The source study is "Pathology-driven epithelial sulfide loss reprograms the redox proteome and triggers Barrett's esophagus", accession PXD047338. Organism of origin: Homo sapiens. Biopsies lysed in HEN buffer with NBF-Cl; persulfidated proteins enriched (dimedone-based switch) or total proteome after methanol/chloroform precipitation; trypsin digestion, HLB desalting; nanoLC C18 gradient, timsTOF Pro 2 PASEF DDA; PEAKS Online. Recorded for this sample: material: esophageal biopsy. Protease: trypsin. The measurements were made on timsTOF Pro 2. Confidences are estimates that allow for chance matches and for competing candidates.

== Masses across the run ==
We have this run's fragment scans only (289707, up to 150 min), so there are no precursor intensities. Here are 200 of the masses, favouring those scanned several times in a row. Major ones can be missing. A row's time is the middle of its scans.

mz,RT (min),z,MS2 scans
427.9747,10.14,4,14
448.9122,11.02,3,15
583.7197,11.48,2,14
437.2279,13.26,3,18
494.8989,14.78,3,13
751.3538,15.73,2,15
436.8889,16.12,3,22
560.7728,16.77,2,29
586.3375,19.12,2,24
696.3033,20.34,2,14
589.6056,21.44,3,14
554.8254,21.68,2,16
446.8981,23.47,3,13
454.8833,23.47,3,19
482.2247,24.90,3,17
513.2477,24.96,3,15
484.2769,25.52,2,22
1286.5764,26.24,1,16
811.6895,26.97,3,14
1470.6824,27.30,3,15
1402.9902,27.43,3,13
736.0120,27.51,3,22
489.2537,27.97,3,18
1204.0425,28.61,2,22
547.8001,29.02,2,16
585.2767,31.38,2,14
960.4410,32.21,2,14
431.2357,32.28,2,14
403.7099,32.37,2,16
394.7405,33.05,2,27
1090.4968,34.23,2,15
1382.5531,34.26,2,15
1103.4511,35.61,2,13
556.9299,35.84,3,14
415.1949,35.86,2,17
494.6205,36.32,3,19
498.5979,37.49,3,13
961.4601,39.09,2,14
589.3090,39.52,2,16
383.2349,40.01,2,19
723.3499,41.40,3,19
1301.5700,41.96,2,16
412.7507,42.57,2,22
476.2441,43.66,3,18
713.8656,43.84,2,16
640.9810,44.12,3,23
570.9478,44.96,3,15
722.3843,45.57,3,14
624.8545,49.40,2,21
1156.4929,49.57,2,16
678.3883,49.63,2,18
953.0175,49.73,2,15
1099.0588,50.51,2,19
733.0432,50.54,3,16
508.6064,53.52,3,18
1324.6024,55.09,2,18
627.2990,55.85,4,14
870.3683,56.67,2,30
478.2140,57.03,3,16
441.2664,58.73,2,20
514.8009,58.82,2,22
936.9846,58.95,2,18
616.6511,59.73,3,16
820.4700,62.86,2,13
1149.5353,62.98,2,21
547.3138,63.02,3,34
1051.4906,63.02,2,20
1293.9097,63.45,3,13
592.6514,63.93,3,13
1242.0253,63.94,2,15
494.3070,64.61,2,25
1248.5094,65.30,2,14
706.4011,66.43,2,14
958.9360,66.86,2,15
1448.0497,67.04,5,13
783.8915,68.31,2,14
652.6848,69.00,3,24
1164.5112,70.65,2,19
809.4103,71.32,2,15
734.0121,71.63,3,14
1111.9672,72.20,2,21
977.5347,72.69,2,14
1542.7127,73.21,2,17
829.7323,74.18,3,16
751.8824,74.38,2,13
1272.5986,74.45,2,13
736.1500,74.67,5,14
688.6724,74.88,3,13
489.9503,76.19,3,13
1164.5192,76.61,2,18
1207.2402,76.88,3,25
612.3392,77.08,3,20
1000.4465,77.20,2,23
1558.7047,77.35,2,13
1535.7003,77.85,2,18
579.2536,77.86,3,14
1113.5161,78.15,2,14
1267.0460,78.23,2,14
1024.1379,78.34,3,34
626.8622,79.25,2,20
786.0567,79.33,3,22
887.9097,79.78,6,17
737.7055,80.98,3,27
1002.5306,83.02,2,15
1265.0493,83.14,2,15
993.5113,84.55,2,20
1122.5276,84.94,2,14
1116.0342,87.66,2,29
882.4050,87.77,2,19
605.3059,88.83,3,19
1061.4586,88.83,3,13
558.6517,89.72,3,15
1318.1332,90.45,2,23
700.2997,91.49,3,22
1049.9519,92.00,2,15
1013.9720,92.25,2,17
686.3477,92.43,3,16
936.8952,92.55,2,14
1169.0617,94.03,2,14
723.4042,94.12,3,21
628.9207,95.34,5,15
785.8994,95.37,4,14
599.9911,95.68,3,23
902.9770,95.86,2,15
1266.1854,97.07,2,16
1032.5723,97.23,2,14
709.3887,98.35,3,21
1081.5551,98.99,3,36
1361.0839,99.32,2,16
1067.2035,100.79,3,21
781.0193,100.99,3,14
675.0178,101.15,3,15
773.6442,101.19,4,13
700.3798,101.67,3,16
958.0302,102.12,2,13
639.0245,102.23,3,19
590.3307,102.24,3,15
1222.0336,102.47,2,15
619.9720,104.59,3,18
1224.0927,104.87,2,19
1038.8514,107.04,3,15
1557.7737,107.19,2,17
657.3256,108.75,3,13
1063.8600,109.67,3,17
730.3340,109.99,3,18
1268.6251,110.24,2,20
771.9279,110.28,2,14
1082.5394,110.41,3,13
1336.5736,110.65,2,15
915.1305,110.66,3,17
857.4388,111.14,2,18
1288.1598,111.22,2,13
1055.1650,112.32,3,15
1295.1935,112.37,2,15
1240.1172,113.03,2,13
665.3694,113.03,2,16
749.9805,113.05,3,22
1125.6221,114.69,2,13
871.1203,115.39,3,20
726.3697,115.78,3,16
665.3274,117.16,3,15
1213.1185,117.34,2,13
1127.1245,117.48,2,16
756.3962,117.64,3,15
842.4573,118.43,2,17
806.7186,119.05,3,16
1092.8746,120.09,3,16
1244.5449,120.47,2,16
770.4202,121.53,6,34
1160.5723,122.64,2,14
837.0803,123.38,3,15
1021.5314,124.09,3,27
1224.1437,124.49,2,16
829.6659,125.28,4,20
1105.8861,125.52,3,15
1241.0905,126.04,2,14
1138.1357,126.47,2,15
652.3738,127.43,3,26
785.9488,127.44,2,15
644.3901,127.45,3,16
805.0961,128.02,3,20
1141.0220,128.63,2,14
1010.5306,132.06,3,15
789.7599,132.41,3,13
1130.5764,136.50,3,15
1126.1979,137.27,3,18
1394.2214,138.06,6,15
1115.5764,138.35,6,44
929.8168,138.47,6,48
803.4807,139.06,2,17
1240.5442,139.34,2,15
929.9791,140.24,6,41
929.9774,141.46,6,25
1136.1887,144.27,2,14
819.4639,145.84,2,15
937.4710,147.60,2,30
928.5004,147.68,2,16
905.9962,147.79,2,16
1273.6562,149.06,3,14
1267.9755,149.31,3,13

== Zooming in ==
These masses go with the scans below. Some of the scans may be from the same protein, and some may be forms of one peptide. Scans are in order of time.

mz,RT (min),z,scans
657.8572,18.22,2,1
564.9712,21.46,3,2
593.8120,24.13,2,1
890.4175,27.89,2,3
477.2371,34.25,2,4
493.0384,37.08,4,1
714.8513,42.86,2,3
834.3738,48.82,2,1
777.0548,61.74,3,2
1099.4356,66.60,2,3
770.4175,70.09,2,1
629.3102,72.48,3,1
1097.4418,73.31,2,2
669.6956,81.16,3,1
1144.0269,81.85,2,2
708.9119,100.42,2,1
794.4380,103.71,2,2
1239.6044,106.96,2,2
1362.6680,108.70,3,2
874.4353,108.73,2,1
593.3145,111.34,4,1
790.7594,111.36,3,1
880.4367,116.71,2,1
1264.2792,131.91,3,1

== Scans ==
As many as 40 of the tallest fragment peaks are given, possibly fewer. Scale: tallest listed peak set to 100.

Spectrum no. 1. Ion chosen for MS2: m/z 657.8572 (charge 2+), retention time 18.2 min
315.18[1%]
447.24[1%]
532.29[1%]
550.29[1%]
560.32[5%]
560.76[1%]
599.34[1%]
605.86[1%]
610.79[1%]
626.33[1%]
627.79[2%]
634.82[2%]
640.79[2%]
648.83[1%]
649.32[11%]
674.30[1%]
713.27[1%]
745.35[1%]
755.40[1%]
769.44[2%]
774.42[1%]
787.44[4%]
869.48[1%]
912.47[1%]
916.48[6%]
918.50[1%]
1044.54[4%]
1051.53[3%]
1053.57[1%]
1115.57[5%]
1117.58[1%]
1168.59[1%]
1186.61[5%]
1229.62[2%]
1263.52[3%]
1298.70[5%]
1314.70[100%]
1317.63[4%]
Matches:
#1 KAAQEQVLNASR (almost certain)
Fragment annotation: y5 (560.32), y7 (787.44), y8 (916.48), y9 (1044.54), y10 (1115.57), y11 (1186.61), b7 (755.40), b10 (1053.57), y3-18 (315.18), y7-18 (769.44), y11-18 (1168.59), p (1314.70)

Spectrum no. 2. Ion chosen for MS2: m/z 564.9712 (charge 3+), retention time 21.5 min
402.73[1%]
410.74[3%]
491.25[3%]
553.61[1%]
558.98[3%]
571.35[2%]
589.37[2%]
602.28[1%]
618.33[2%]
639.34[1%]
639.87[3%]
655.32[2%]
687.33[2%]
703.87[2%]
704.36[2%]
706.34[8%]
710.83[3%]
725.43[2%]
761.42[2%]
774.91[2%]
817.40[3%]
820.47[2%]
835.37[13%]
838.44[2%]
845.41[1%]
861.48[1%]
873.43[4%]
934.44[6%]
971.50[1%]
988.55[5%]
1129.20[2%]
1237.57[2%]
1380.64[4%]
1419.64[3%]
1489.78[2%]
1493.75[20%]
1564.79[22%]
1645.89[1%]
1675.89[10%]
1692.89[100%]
Matches:
#1 KASESTTPAPPTPRPR (highly likely)
Fragment annotation: y7 (820.47), y7(2+) (410.74), y9 (988.55), y12(2+) (639.34), y13(2+) (703.87), y14 (1493.75), y15 (1564.79), b9 (873.43), b7-18 (687.33), p (1692.89)

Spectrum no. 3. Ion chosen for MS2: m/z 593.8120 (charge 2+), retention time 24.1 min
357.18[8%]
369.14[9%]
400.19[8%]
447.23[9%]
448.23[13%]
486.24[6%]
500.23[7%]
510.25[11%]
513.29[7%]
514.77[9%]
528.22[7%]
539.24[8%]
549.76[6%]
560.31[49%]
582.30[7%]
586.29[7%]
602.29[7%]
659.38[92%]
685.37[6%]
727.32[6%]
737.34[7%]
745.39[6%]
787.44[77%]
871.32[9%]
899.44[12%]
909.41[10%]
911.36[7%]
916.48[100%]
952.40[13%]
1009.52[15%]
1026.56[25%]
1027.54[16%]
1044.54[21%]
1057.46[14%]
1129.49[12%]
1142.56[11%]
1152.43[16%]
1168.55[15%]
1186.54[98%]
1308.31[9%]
Relative to scan 1, this peptide measures about 128.09 Da lighter. Recurring here: that scan's y5, y7, y8 and y9.
Matches:
#1 AAQEQVLNASR (almost certain)
Fragment annotation: y4 (447.23), y5 (560.31), y6 (659.38), y7 (787.44), y8 (916.48), y9 (1044.54), y8-17 (899.44)

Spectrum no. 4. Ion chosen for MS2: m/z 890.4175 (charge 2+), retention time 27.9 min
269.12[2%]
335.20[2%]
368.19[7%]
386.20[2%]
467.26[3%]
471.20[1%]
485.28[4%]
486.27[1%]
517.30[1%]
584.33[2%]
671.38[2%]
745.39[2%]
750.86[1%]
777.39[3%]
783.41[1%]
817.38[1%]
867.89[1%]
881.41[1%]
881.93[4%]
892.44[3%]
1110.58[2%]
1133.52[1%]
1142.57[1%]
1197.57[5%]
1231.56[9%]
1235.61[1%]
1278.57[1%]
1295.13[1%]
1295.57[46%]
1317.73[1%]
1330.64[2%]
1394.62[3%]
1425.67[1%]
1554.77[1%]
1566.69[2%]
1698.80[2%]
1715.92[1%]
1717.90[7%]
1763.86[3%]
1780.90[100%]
Matches:
#1 VNATVPSNM(ox)M(ox)SVNGQAK (about even)
Fragment annotation: y12 (1295.57), y13 (1394.62), b4 (386.20), b5 (485.28), b8 (783.41), y13-64 (1330.64), b4-18 (368.19), b5-18 (467.26), p-18(2+) (881.41)

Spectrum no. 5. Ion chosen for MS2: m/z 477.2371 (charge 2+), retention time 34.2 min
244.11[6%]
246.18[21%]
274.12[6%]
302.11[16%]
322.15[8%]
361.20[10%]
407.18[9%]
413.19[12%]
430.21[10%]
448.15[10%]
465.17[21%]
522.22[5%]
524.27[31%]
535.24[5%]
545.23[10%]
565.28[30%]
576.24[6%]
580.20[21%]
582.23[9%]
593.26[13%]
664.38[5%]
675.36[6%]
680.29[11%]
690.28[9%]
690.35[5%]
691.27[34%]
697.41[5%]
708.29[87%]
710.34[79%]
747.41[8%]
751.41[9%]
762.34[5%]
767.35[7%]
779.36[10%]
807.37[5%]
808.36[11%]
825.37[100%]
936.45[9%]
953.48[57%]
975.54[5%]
Matches:
#1 KDWYDVK (almost certain)
Fragment annotation: y2 (246.18), y3 (361.20), y4 (524.27), y5 (710.34), y6 (825.37), y6(2+) (413.19), b3 (430.21), b4 (593.26), b5 (708.29), b6 (807.37), y6-17 (808.36), b4-17 (576.24), b5-18 (690.28), b5-17 (691.27), a6 (779.36), internal-DW (302.11), internal-DWY (465.17), internal-DWYD (580.20)

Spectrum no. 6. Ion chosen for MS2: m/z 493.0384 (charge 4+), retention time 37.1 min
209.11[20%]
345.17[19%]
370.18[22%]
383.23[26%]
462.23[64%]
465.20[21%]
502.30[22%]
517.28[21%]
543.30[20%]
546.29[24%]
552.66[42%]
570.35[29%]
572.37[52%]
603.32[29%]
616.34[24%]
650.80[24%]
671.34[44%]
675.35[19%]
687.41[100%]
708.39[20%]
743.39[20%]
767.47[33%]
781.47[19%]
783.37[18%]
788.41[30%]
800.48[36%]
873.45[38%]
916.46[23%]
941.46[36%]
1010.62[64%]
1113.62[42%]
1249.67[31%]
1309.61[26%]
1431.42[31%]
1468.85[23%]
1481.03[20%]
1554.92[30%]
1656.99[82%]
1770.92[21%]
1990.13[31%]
Matches:
#1 AEITSSNKKPILDVTKPK (highly likely)
Fragment annotation: y5 (572.37), y7 (800.48), y9 (1010.62), y14 (1554.92), y15(3+) (552.66)

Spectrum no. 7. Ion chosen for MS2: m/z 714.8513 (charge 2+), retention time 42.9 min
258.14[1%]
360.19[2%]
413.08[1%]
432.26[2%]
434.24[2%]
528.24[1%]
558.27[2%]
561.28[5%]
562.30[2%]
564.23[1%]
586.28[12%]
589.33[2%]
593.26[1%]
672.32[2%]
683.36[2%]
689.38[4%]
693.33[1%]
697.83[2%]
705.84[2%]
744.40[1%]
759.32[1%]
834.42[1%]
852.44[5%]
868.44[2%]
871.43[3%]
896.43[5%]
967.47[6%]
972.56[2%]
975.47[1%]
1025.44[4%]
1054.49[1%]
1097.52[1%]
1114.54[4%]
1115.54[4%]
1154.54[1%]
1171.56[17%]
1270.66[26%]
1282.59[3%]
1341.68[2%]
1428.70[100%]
Matches:
#1 SAVGFDYKGEVEK (almost certain)
Fragment annotation: y5 (561.28), y6 (689.38), y7 (852.44), y8 (967.47), y9 (1114.54), y10 (1171.56), y10(2+) (586.28), y12 (1341.68), b3 (258.14), b8 (868.44), b10 (1054.49), b12 (1282.59), y7-18 (834.42), y9-17 (1097.52), y10-17 (1154.54), p-18(2+) (705.84), p (1428.70), y9 13C (1115.54)

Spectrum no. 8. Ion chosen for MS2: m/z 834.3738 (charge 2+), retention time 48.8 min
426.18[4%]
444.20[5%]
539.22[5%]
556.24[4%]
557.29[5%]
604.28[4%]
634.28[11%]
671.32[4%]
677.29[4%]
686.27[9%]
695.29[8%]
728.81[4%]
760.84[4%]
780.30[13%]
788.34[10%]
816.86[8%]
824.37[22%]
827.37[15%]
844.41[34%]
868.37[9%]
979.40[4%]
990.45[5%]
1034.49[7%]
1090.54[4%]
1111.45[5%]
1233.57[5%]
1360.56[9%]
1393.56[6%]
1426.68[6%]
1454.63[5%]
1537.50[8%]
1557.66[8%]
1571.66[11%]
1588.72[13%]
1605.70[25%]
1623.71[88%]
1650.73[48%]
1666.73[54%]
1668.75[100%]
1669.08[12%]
Matches:
#1 NVTELNEPLSNEER + an aluminium ion in place of three protons (+23.958 Da) (site open) (about even)
Fragment annotation: y5 (634.28), y7 (844.41), y9 (1111.45), y9(2+) (556.24), y11(2+) (677.29), y12 (1454.63), b4 (444.20), b5 (557.29), b6 (671.32), y8-18 (979.40)

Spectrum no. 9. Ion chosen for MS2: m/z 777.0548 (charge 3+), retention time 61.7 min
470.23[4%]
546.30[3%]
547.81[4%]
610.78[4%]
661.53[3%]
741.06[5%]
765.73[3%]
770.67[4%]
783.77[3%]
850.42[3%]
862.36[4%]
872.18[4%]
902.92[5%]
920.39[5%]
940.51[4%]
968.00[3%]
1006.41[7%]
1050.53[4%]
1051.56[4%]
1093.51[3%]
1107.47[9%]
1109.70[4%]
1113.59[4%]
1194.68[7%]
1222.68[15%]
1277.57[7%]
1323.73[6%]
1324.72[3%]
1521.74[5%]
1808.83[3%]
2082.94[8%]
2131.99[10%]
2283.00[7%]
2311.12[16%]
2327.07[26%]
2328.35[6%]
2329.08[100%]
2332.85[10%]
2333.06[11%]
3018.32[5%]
Matches:
#1 TQTQRPNLIGLTSGDM(ox)DVNPR (highly likely)
Fragment annotation: y7 (862.36), y9 (1006.41), y10 (1107.47), y11(2+) (610.78), y12 (1277.57), y19(2+) (1050.53), b11 (1222.68), b12 (1323.73), b10-18(2+) (546.30), a11 (1194.68)

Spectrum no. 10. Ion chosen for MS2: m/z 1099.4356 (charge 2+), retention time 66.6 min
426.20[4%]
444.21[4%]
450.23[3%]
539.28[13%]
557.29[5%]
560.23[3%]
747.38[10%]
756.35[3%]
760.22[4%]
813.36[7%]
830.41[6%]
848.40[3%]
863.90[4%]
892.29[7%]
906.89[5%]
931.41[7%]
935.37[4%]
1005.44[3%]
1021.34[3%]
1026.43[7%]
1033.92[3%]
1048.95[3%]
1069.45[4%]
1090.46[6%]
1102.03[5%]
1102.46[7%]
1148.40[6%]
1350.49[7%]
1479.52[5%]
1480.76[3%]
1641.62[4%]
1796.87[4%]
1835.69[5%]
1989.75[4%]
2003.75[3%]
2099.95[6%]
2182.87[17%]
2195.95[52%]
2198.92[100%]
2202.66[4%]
Matches:
#1 DNLTLW(kyn)TSDQQDDDGGEGNN (about even)
Fragment annotation: y9 (892.29), y11 (1148.40), y13 (1350.49), y15 (1641.62), b4 (444.21), b5 (557.29), b6 (747.38), b7 (848.40), b4-18 (426.20), b5-18 (539.28), b7-18 (830.41), p-18(2+) (1090.46)

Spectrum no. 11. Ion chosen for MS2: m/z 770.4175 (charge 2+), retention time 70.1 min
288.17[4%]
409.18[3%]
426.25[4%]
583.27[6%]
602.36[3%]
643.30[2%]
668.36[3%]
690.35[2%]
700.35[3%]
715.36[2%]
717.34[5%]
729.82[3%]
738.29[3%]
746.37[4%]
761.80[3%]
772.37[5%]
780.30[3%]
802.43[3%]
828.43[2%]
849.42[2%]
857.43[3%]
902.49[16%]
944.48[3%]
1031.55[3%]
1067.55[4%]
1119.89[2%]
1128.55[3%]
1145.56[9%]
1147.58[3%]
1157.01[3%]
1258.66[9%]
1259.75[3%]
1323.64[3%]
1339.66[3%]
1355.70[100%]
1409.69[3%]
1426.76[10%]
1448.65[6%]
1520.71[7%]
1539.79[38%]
Matches:
#1 LAPLNEGGTAELLNK (highly likely)
Fragment annotation: y9 (902.49), y10 (1031.55), y11 (1145.56), y12 (1258.66), y13 (1355.70), y14 (1426.76), y8-17 (828.43), y11-17 (1128.55)

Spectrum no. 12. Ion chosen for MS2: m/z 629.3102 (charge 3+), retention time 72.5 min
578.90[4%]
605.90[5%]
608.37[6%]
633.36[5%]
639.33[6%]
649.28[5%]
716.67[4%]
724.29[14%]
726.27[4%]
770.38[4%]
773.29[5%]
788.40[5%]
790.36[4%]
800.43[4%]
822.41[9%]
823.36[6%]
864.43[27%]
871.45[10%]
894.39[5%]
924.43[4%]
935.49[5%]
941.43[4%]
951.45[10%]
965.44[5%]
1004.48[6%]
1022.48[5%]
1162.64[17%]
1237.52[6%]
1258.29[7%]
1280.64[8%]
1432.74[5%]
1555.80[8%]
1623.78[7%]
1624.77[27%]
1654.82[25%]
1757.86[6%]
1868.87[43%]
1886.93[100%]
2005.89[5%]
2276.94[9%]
Matches:
#1 KDW(ox)YDVKAPAM(ox)FNIR (less likely)
Fragment annotation: y7 (864.43), y8 (935.49), y10 (1162.64), y11(2+) (639.33), y14 (1757.86), b5 (724.29), b6 (823.36), b7 (951.45), b8 (1022.48), y7-64 (800.43), y13-18 (1624.77), b8-18 (1004.48)

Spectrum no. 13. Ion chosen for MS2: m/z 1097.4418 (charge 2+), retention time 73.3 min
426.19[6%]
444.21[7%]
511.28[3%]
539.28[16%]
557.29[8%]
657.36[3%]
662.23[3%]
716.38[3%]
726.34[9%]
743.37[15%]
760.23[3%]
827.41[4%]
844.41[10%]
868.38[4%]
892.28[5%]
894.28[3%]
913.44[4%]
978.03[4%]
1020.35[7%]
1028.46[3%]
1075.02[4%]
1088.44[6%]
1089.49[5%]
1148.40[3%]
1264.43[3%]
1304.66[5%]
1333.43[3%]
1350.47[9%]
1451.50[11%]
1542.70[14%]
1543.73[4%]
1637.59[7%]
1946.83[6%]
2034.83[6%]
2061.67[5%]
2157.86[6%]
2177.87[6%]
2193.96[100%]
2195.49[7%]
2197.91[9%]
Matches:
#1 DNLTLWTSDQQDDDGGEGNN (highly likely)
Fragment annotation: y7 (662.23), y9 (892.28), y10 (1020.35), y11 (1148.40), y13 (1350.47), y14 (1451.50), y15 (1637.59), b4 (444.21), b5 (557.29), b6 (743.37), b7 (844.41), y8-17 (760.23), y13-17 (1333.43), y18-18 (1946.83), b4-18 (426.19), b5-18 (539.28), b6-17 (726.34), b7-17 (827.41), b8-18 (913.44), b9-18 (1028.46), p-18(2+) (1088.44)

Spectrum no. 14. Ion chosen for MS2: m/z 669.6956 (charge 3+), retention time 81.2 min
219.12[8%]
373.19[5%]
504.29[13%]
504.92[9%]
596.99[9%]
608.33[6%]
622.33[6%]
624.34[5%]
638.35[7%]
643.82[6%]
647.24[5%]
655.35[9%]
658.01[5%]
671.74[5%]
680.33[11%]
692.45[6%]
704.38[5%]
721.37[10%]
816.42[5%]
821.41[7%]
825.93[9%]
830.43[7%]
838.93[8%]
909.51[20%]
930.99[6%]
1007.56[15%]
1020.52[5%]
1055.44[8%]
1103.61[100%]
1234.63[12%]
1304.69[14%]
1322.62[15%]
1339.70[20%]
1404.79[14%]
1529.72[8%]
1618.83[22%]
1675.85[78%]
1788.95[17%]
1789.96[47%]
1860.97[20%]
Matches:
#1 FAIGSQVSEHSIIKDFTK (less likely)
Fragment annotation: y5 (638.35), y11 (1304.69), y14 (1618.83), y15 (1675.85), y16 (1788.95), y16(3+) (596.99), b17 (1860.97), b17(2+) (930.99), internal-IKDF (504.29)

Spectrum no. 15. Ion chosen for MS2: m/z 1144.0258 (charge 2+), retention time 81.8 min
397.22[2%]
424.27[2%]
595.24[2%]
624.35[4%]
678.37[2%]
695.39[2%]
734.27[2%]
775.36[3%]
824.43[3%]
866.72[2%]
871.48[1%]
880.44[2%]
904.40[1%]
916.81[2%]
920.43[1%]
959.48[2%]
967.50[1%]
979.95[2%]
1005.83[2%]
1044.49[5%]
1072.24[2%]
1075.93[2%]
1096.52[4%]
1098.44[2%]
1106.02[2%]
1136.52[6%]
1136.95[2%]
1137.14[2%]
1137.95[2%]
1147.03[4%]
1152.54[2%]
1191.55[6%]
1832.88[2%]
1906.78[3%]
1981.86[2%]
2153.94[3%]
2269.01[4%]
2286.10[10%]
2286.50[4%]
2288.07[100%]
Matches:
#1 GTFLHSENSAFESWNAHQPK (about even)
Fragment annotation: y7 (880.44), y9 (1096.52), b10 (1044.49), b11 (1191.55)

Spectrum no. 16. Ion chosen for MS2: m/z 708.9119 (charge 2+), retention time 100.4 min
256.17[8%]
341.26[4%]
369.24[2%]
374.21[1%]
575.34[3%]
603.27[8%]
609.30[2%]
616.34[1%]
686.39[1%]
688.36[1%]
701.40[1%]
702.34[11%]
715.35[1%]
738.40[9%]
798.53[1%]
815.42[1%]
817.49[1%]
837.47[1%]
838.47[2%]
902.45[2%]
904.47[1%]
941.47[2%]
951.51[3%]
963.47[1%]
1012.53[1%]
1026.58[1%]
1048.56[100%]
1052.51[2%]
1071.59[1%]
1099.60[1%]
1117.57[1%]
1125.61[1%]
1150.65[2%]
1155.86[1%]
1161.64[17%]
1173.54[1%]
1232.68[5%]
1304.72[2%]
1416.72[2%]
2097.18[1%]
Matches:
#1 LAALPNVYEVISK (almost certain)
Fragment annotation: y5 (575.34), y6 (738.40), y7 (837.47), y8 (951.51), y9 (1048.56), y10 (1161.64), y11 (1232.68), b3 (256.17), b4 (369.24), internal-PNVYEV (702.34)

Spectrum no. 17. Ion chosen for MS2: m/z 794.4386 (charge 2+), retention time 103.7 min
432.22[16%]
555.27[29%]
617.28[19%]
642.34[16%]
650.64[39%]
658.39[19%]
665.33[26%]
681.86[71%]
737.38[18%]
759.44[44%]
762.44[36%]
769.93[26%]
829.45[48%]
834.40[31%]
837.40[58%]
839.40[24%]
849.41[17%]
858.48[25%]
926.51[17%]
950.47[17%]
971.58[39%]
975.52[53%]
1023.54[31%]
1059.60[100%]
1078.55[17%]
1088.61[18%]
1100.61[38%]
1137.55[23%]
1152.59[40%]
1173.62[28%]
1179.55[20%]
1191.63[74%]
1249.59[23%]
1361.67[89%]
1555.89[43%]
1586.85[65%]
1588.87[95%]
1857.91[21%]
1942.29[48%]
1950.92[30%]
Matches:
#1 VLM(ox)QELVTLIEQR (highly likely)
Fragment annotation: y3 (432.22), y5 (658.39), y6 (759.44), y8 (971.58), y9 (1100.61), b7 (829.45), p-64(2+) (762.44)

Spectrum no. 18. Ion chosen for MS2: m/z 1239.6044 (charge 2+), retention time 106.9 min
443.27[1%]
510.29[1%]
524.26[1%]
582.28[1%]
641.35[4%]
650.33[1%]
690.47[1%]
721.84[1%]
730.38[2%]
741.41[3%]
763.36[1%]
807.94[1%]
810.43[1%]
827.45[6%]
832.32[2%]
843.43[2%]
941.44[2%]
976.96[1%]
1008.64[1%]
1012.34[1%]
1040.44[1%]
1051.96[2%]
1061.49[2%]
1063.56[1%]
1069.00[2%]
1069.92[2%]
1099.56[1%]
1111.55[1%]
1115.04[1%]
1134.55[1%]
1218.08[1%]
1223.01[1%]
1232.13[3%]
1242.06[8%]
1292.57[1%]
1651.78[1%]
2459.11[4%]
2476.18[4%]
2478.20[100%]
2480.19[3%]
Matches:
#1 LVEEGIVSPSDLDLVM(ox)SEGLGM(ox)R (about even)
Fragment annotation: y15 (1651.78), y20(2+) (1069.00), b6 (641.35), b8 (827.45), p (2478.20)

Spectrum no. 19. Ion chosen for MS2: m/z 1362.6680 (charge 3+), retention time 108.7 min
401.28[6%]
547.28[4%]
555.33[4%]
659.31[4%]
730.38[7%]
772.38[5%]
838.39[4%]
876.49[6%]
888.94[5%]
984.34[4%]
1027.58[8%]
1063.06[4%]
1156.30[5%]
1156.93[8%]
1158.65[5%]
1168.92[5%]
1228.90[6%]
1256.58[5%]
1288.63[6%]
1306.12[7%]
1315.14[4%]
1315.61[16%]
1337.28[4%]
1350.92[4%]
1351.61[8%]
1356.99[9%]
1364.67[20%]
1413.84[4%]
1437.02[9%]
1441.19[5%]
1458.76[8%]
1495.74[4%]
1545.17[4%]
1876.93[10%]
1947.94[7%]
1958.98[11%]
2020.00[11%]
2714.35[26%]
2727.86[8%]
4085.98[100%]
Matches:
#1 QQIM(ox)AALNSQTAVQFQQYAAQQYPGNYEQQQILIR (about even)
Fragment annotation: y3 (401.28), y8 (1027.58), y12 (1458.76), y17 (2020.00), y22 (2714.35), b6 (659.31), b7 (772.38), b12-17 (1256.58), p-17(3+) (1356.99), p (4085.98)

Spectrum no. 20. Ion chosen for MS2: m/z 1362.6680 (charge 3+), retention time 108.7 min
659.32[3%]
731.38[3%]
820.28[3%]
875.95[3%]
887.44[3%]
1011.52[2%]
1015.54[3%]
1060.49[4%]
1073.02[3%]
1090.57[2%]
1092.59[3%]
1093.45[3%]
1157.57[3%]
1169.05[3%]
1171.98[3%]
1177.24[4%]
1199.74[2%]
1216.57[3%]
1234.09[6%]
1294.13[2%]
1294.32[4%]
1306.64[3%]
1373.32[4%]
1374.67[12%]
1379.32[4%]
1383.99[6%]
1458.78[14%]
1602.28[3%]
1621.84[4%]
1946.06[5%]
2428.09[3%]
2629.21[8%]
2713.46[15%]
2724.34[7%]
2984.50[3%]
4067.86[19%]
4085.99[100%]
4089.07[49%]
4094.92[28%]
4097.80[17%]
Matches:
#1 QQIM(ox)AALNSQTAVQFQQYAAQQYPGNYEQQQILIR (about even)
Fragment annotation: y12 (1458.78), y13 (1621.84), b6 (659.32), p (4085.99)

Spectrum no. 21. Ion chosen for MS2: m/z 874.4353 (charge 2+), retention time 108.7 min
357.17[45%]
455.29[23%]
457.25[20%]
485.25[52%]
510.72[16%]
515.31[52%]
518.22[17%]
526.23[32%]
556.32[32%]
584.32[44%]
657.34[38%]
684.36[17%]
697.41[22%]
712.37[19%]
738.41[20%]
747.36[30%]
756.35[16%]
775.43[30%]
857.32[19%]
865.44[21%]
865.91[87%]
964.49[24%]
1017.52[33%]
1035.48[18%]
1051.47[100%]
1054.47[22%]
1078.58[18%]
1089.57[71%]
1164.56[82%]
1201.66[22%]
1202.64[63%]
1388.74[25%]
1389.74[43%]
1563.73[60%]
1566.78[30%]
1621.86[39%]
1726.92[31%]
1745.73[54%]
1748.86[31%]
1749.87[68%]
Matches:
#1 AIWNVINW(kyn)ENVTER (about even)
Fragment annotation: y6 (747.36), y8 (1051.47), y9 (1164.56), y12 (1563.73), b4 (485.25), b5 (584.32), b6 (697.41), a4 (457.25), a5 (556.32), p-18(2+) (865.44)

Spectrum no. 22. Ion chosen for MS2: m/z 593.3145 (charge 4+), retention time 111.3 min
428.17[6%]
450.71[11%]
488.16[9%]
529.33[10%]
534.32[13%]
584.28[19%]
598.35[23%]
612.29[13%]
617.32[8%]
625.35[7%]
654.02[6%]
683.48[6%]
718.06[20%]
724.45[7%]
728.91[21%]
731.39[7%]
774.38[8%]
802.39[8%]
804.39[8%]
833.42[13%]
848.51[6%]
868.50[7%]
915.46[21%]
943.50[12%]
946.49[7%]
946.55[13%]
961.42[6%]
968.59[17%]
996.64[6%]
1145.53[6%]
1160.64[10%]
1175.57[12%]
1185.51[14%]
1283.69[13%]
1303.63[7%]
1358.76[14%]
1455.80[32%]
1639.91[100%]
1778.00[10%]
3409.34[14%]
Matches:
#1 AFLDFHALPYQVVEVNPVRR (highly likely)
Fragment annotation: y9(2+) (534.32), y10(2+) (598.35), y11 (1358.76), y12 (1455.80), y14 (1639.91), y18(3+) (718.06), b7 (802.39), b8 (915.46), b10 (1175.57), b11 (1303.63), a7 (774.38)

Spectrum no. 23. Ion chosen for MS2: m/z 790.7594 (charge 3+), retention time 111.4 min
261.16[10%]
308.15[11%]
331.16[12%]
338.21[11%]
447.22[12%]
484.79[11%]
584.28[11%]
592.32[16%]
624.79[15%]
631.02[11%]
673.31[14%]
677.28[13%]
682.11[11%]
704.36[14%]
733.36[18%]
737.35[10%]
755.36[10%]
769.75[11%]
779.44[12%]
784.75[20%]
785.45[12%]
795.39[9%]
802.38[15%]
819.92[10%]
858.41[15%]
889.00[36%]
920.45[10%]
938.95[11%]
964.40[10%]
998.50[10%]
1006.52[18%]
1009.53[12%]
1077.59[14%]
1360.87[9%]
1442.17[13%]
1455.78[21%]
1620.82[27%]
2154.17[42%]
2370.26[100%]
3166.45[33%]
Matches:
#1 AFLDFHALPYQVVEVNPVRR (highly likely)
Fragment annotation: y8(2+) (484.79), y12 (1455.78), y15(2+) (889.00), b4 (447.22), b7 (802.38), p-18(3+) (784.75), p (2370.26)

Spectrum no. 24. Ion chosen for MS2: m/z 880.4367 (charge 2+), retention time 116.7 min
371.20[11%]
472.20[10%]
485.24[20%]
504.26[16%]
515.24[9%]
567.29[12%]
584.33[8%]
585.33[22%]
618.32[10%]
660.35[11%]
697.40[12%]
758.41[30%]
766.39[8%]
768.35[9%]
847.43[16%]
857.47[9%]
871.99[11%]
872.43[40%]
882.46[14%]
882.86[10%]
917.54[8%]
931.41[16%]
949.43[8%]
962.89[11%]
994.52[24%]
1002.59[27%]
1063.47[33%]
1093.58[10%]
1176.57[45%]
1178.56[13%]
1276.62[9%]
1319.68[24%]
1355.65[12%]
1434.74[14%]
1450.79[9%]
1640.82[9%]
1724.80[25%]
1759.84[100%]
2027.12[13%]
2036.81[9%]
Matches:
#1 AIWNVINW(ox)ENVTER (more likely than not)
Fragment annotation: y5 (618.32), y7 (949.43), y8 (1063.47), y9 (1176.57), b3 (371.20), b4 (485.24), b5 (584.33), b6 (697.40), b11 (1355.65), y7-18 (931.41), b5-17 (567.29)

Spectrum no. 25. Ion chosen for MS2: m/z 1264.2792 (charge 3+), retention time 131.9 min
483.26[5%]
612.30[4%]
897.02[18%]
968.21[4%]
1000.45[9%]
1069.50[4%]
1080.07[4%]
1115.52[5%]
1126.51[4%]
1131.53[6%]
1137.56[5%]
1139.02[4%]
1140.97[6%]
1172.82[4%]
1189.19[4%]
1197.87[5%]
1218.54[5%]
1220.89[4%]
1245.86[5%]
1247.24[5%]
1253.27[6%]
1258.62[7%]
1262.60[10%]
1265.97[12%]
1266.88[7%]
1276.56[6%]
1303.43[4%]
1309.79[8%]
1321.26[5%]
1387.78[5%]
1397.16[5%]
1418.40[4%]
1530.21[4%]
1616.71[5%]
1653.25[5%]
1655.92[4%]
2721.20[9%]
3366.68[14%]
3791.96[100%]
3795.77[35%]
Matches:
#1 APISNPGM(ox)SEAGNFGGNSFM(ox)PANGLTVAQNQVLNLIK (about even)
Fragment annotation: y17(2+) (897.02), b5 (483.26), b10 (1000.45), p-17(3+) (1258.62)

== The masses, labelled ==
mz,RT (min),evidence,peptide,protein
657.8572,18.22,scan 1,KAAQEQVLNASR,DNAJC2
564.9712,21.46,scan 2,KASESTTPAPPTPRPR,MICALL1
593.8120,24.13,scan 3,AAQEQVLNASR,DNAJC2
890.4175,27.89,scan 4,VNATVPSNM(ox)M(ox)SVNGQAK (uncertain),"ACBD3, if the peptide is right"
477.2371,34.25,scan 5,KDWYDVK,RPS3A
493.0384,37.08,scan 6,AEITSSNKKPILDVTKPK,LZTFL1
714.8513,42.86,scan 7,SAVGFDYKGEVEK,HCLS1
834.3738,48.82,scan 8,"NVTELNEPLSNEER and an aluminium ion in place of three protons (+23.958 Da), position not fixed by the fragments (only a guess)","YWHAG, if the peptide is right"
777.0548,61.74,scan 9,TQTQRPNLIGLTSGDM(ox)DVNPR,RBM27
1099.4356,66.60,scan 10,DNLTLW(kyn)TSDQQDDDGGEGNN (only a guess),"YWHAG, if the peptide is right"
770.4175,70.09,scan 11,LAPLNEGGTAELLNK,LZTFL1
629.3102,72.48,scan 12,KDW(ox)YDVKAPAM(ox)FNIR (only a guess),"RPS3A, if the peptide is right"
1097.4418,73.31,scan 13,DNLTLWTSDQQDDDGGEGNN,YWHAG
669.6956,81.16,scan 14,FAIGSQVSEHSIIKDFTK (only a guess),"MCM5, if the peptide is right"
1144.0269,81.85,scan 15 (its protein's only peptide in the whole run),GTFLHSENSAFESWNAHQPK (uncertain),"CEFIP, if the peptide is right (rests on one peptide)"
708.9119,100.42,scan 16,LAALPNVYEVISK,MCM5
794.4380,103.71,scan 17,VLM(ox)QELVTLIEQR,MICALL1
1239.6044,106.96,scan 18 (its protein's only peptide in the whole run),LVEEGIVSPSDLDLVM(ox)SEGLGM(ox)R (uncertain),"CRYL1, if the peptide is right (rests on one peptide)"
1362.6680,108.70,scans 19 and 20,QQIM(ox)AALNSQTAVQFQQYAAQQYPGNYEQQQILIR (uncertain),"ACBD3, if the peptide is right"
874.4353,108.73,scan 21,AIWNVINW(kyn)ENVTER (only a guess),"SOD2, if the peptide is right"
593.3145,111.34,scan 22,AFLDFHALPYQVVEVNPVRR,PTGES2
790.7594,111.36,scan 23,AFLDFHALPYQVVEVNPVRR,PTGES2
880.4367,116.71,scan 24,AIWNVINW(ox)ENVTER (uncertain),"SOD2, if the peptide is right"
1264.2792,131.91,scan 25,APISNPGM(ox)SEAGNFGGNSFM(ox)PANGLTVAQNQVLNLIK (uncertain),"RPA2, if the peptide is right"

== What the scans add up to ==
- Scans 1 and 3: 2 peptides of DnaJ homolog subfamily C member 2 (DNAJC2, Q99543). These scans cover residues 607-618 of its 621 residues.
- Scans 2 and 17: 2 peptides of MICAL-like protein 1 (MICALL1, Q8N3F8). These scans cover residues 307-322 and 783-795 of its 863 residues.
- Scans 6 and 11: 2 peptides of Leucine zipper transcription factor-like protein 1 (LZTFL1, Q9NQ48). These scans cover residues 120-152 of its 299 residues.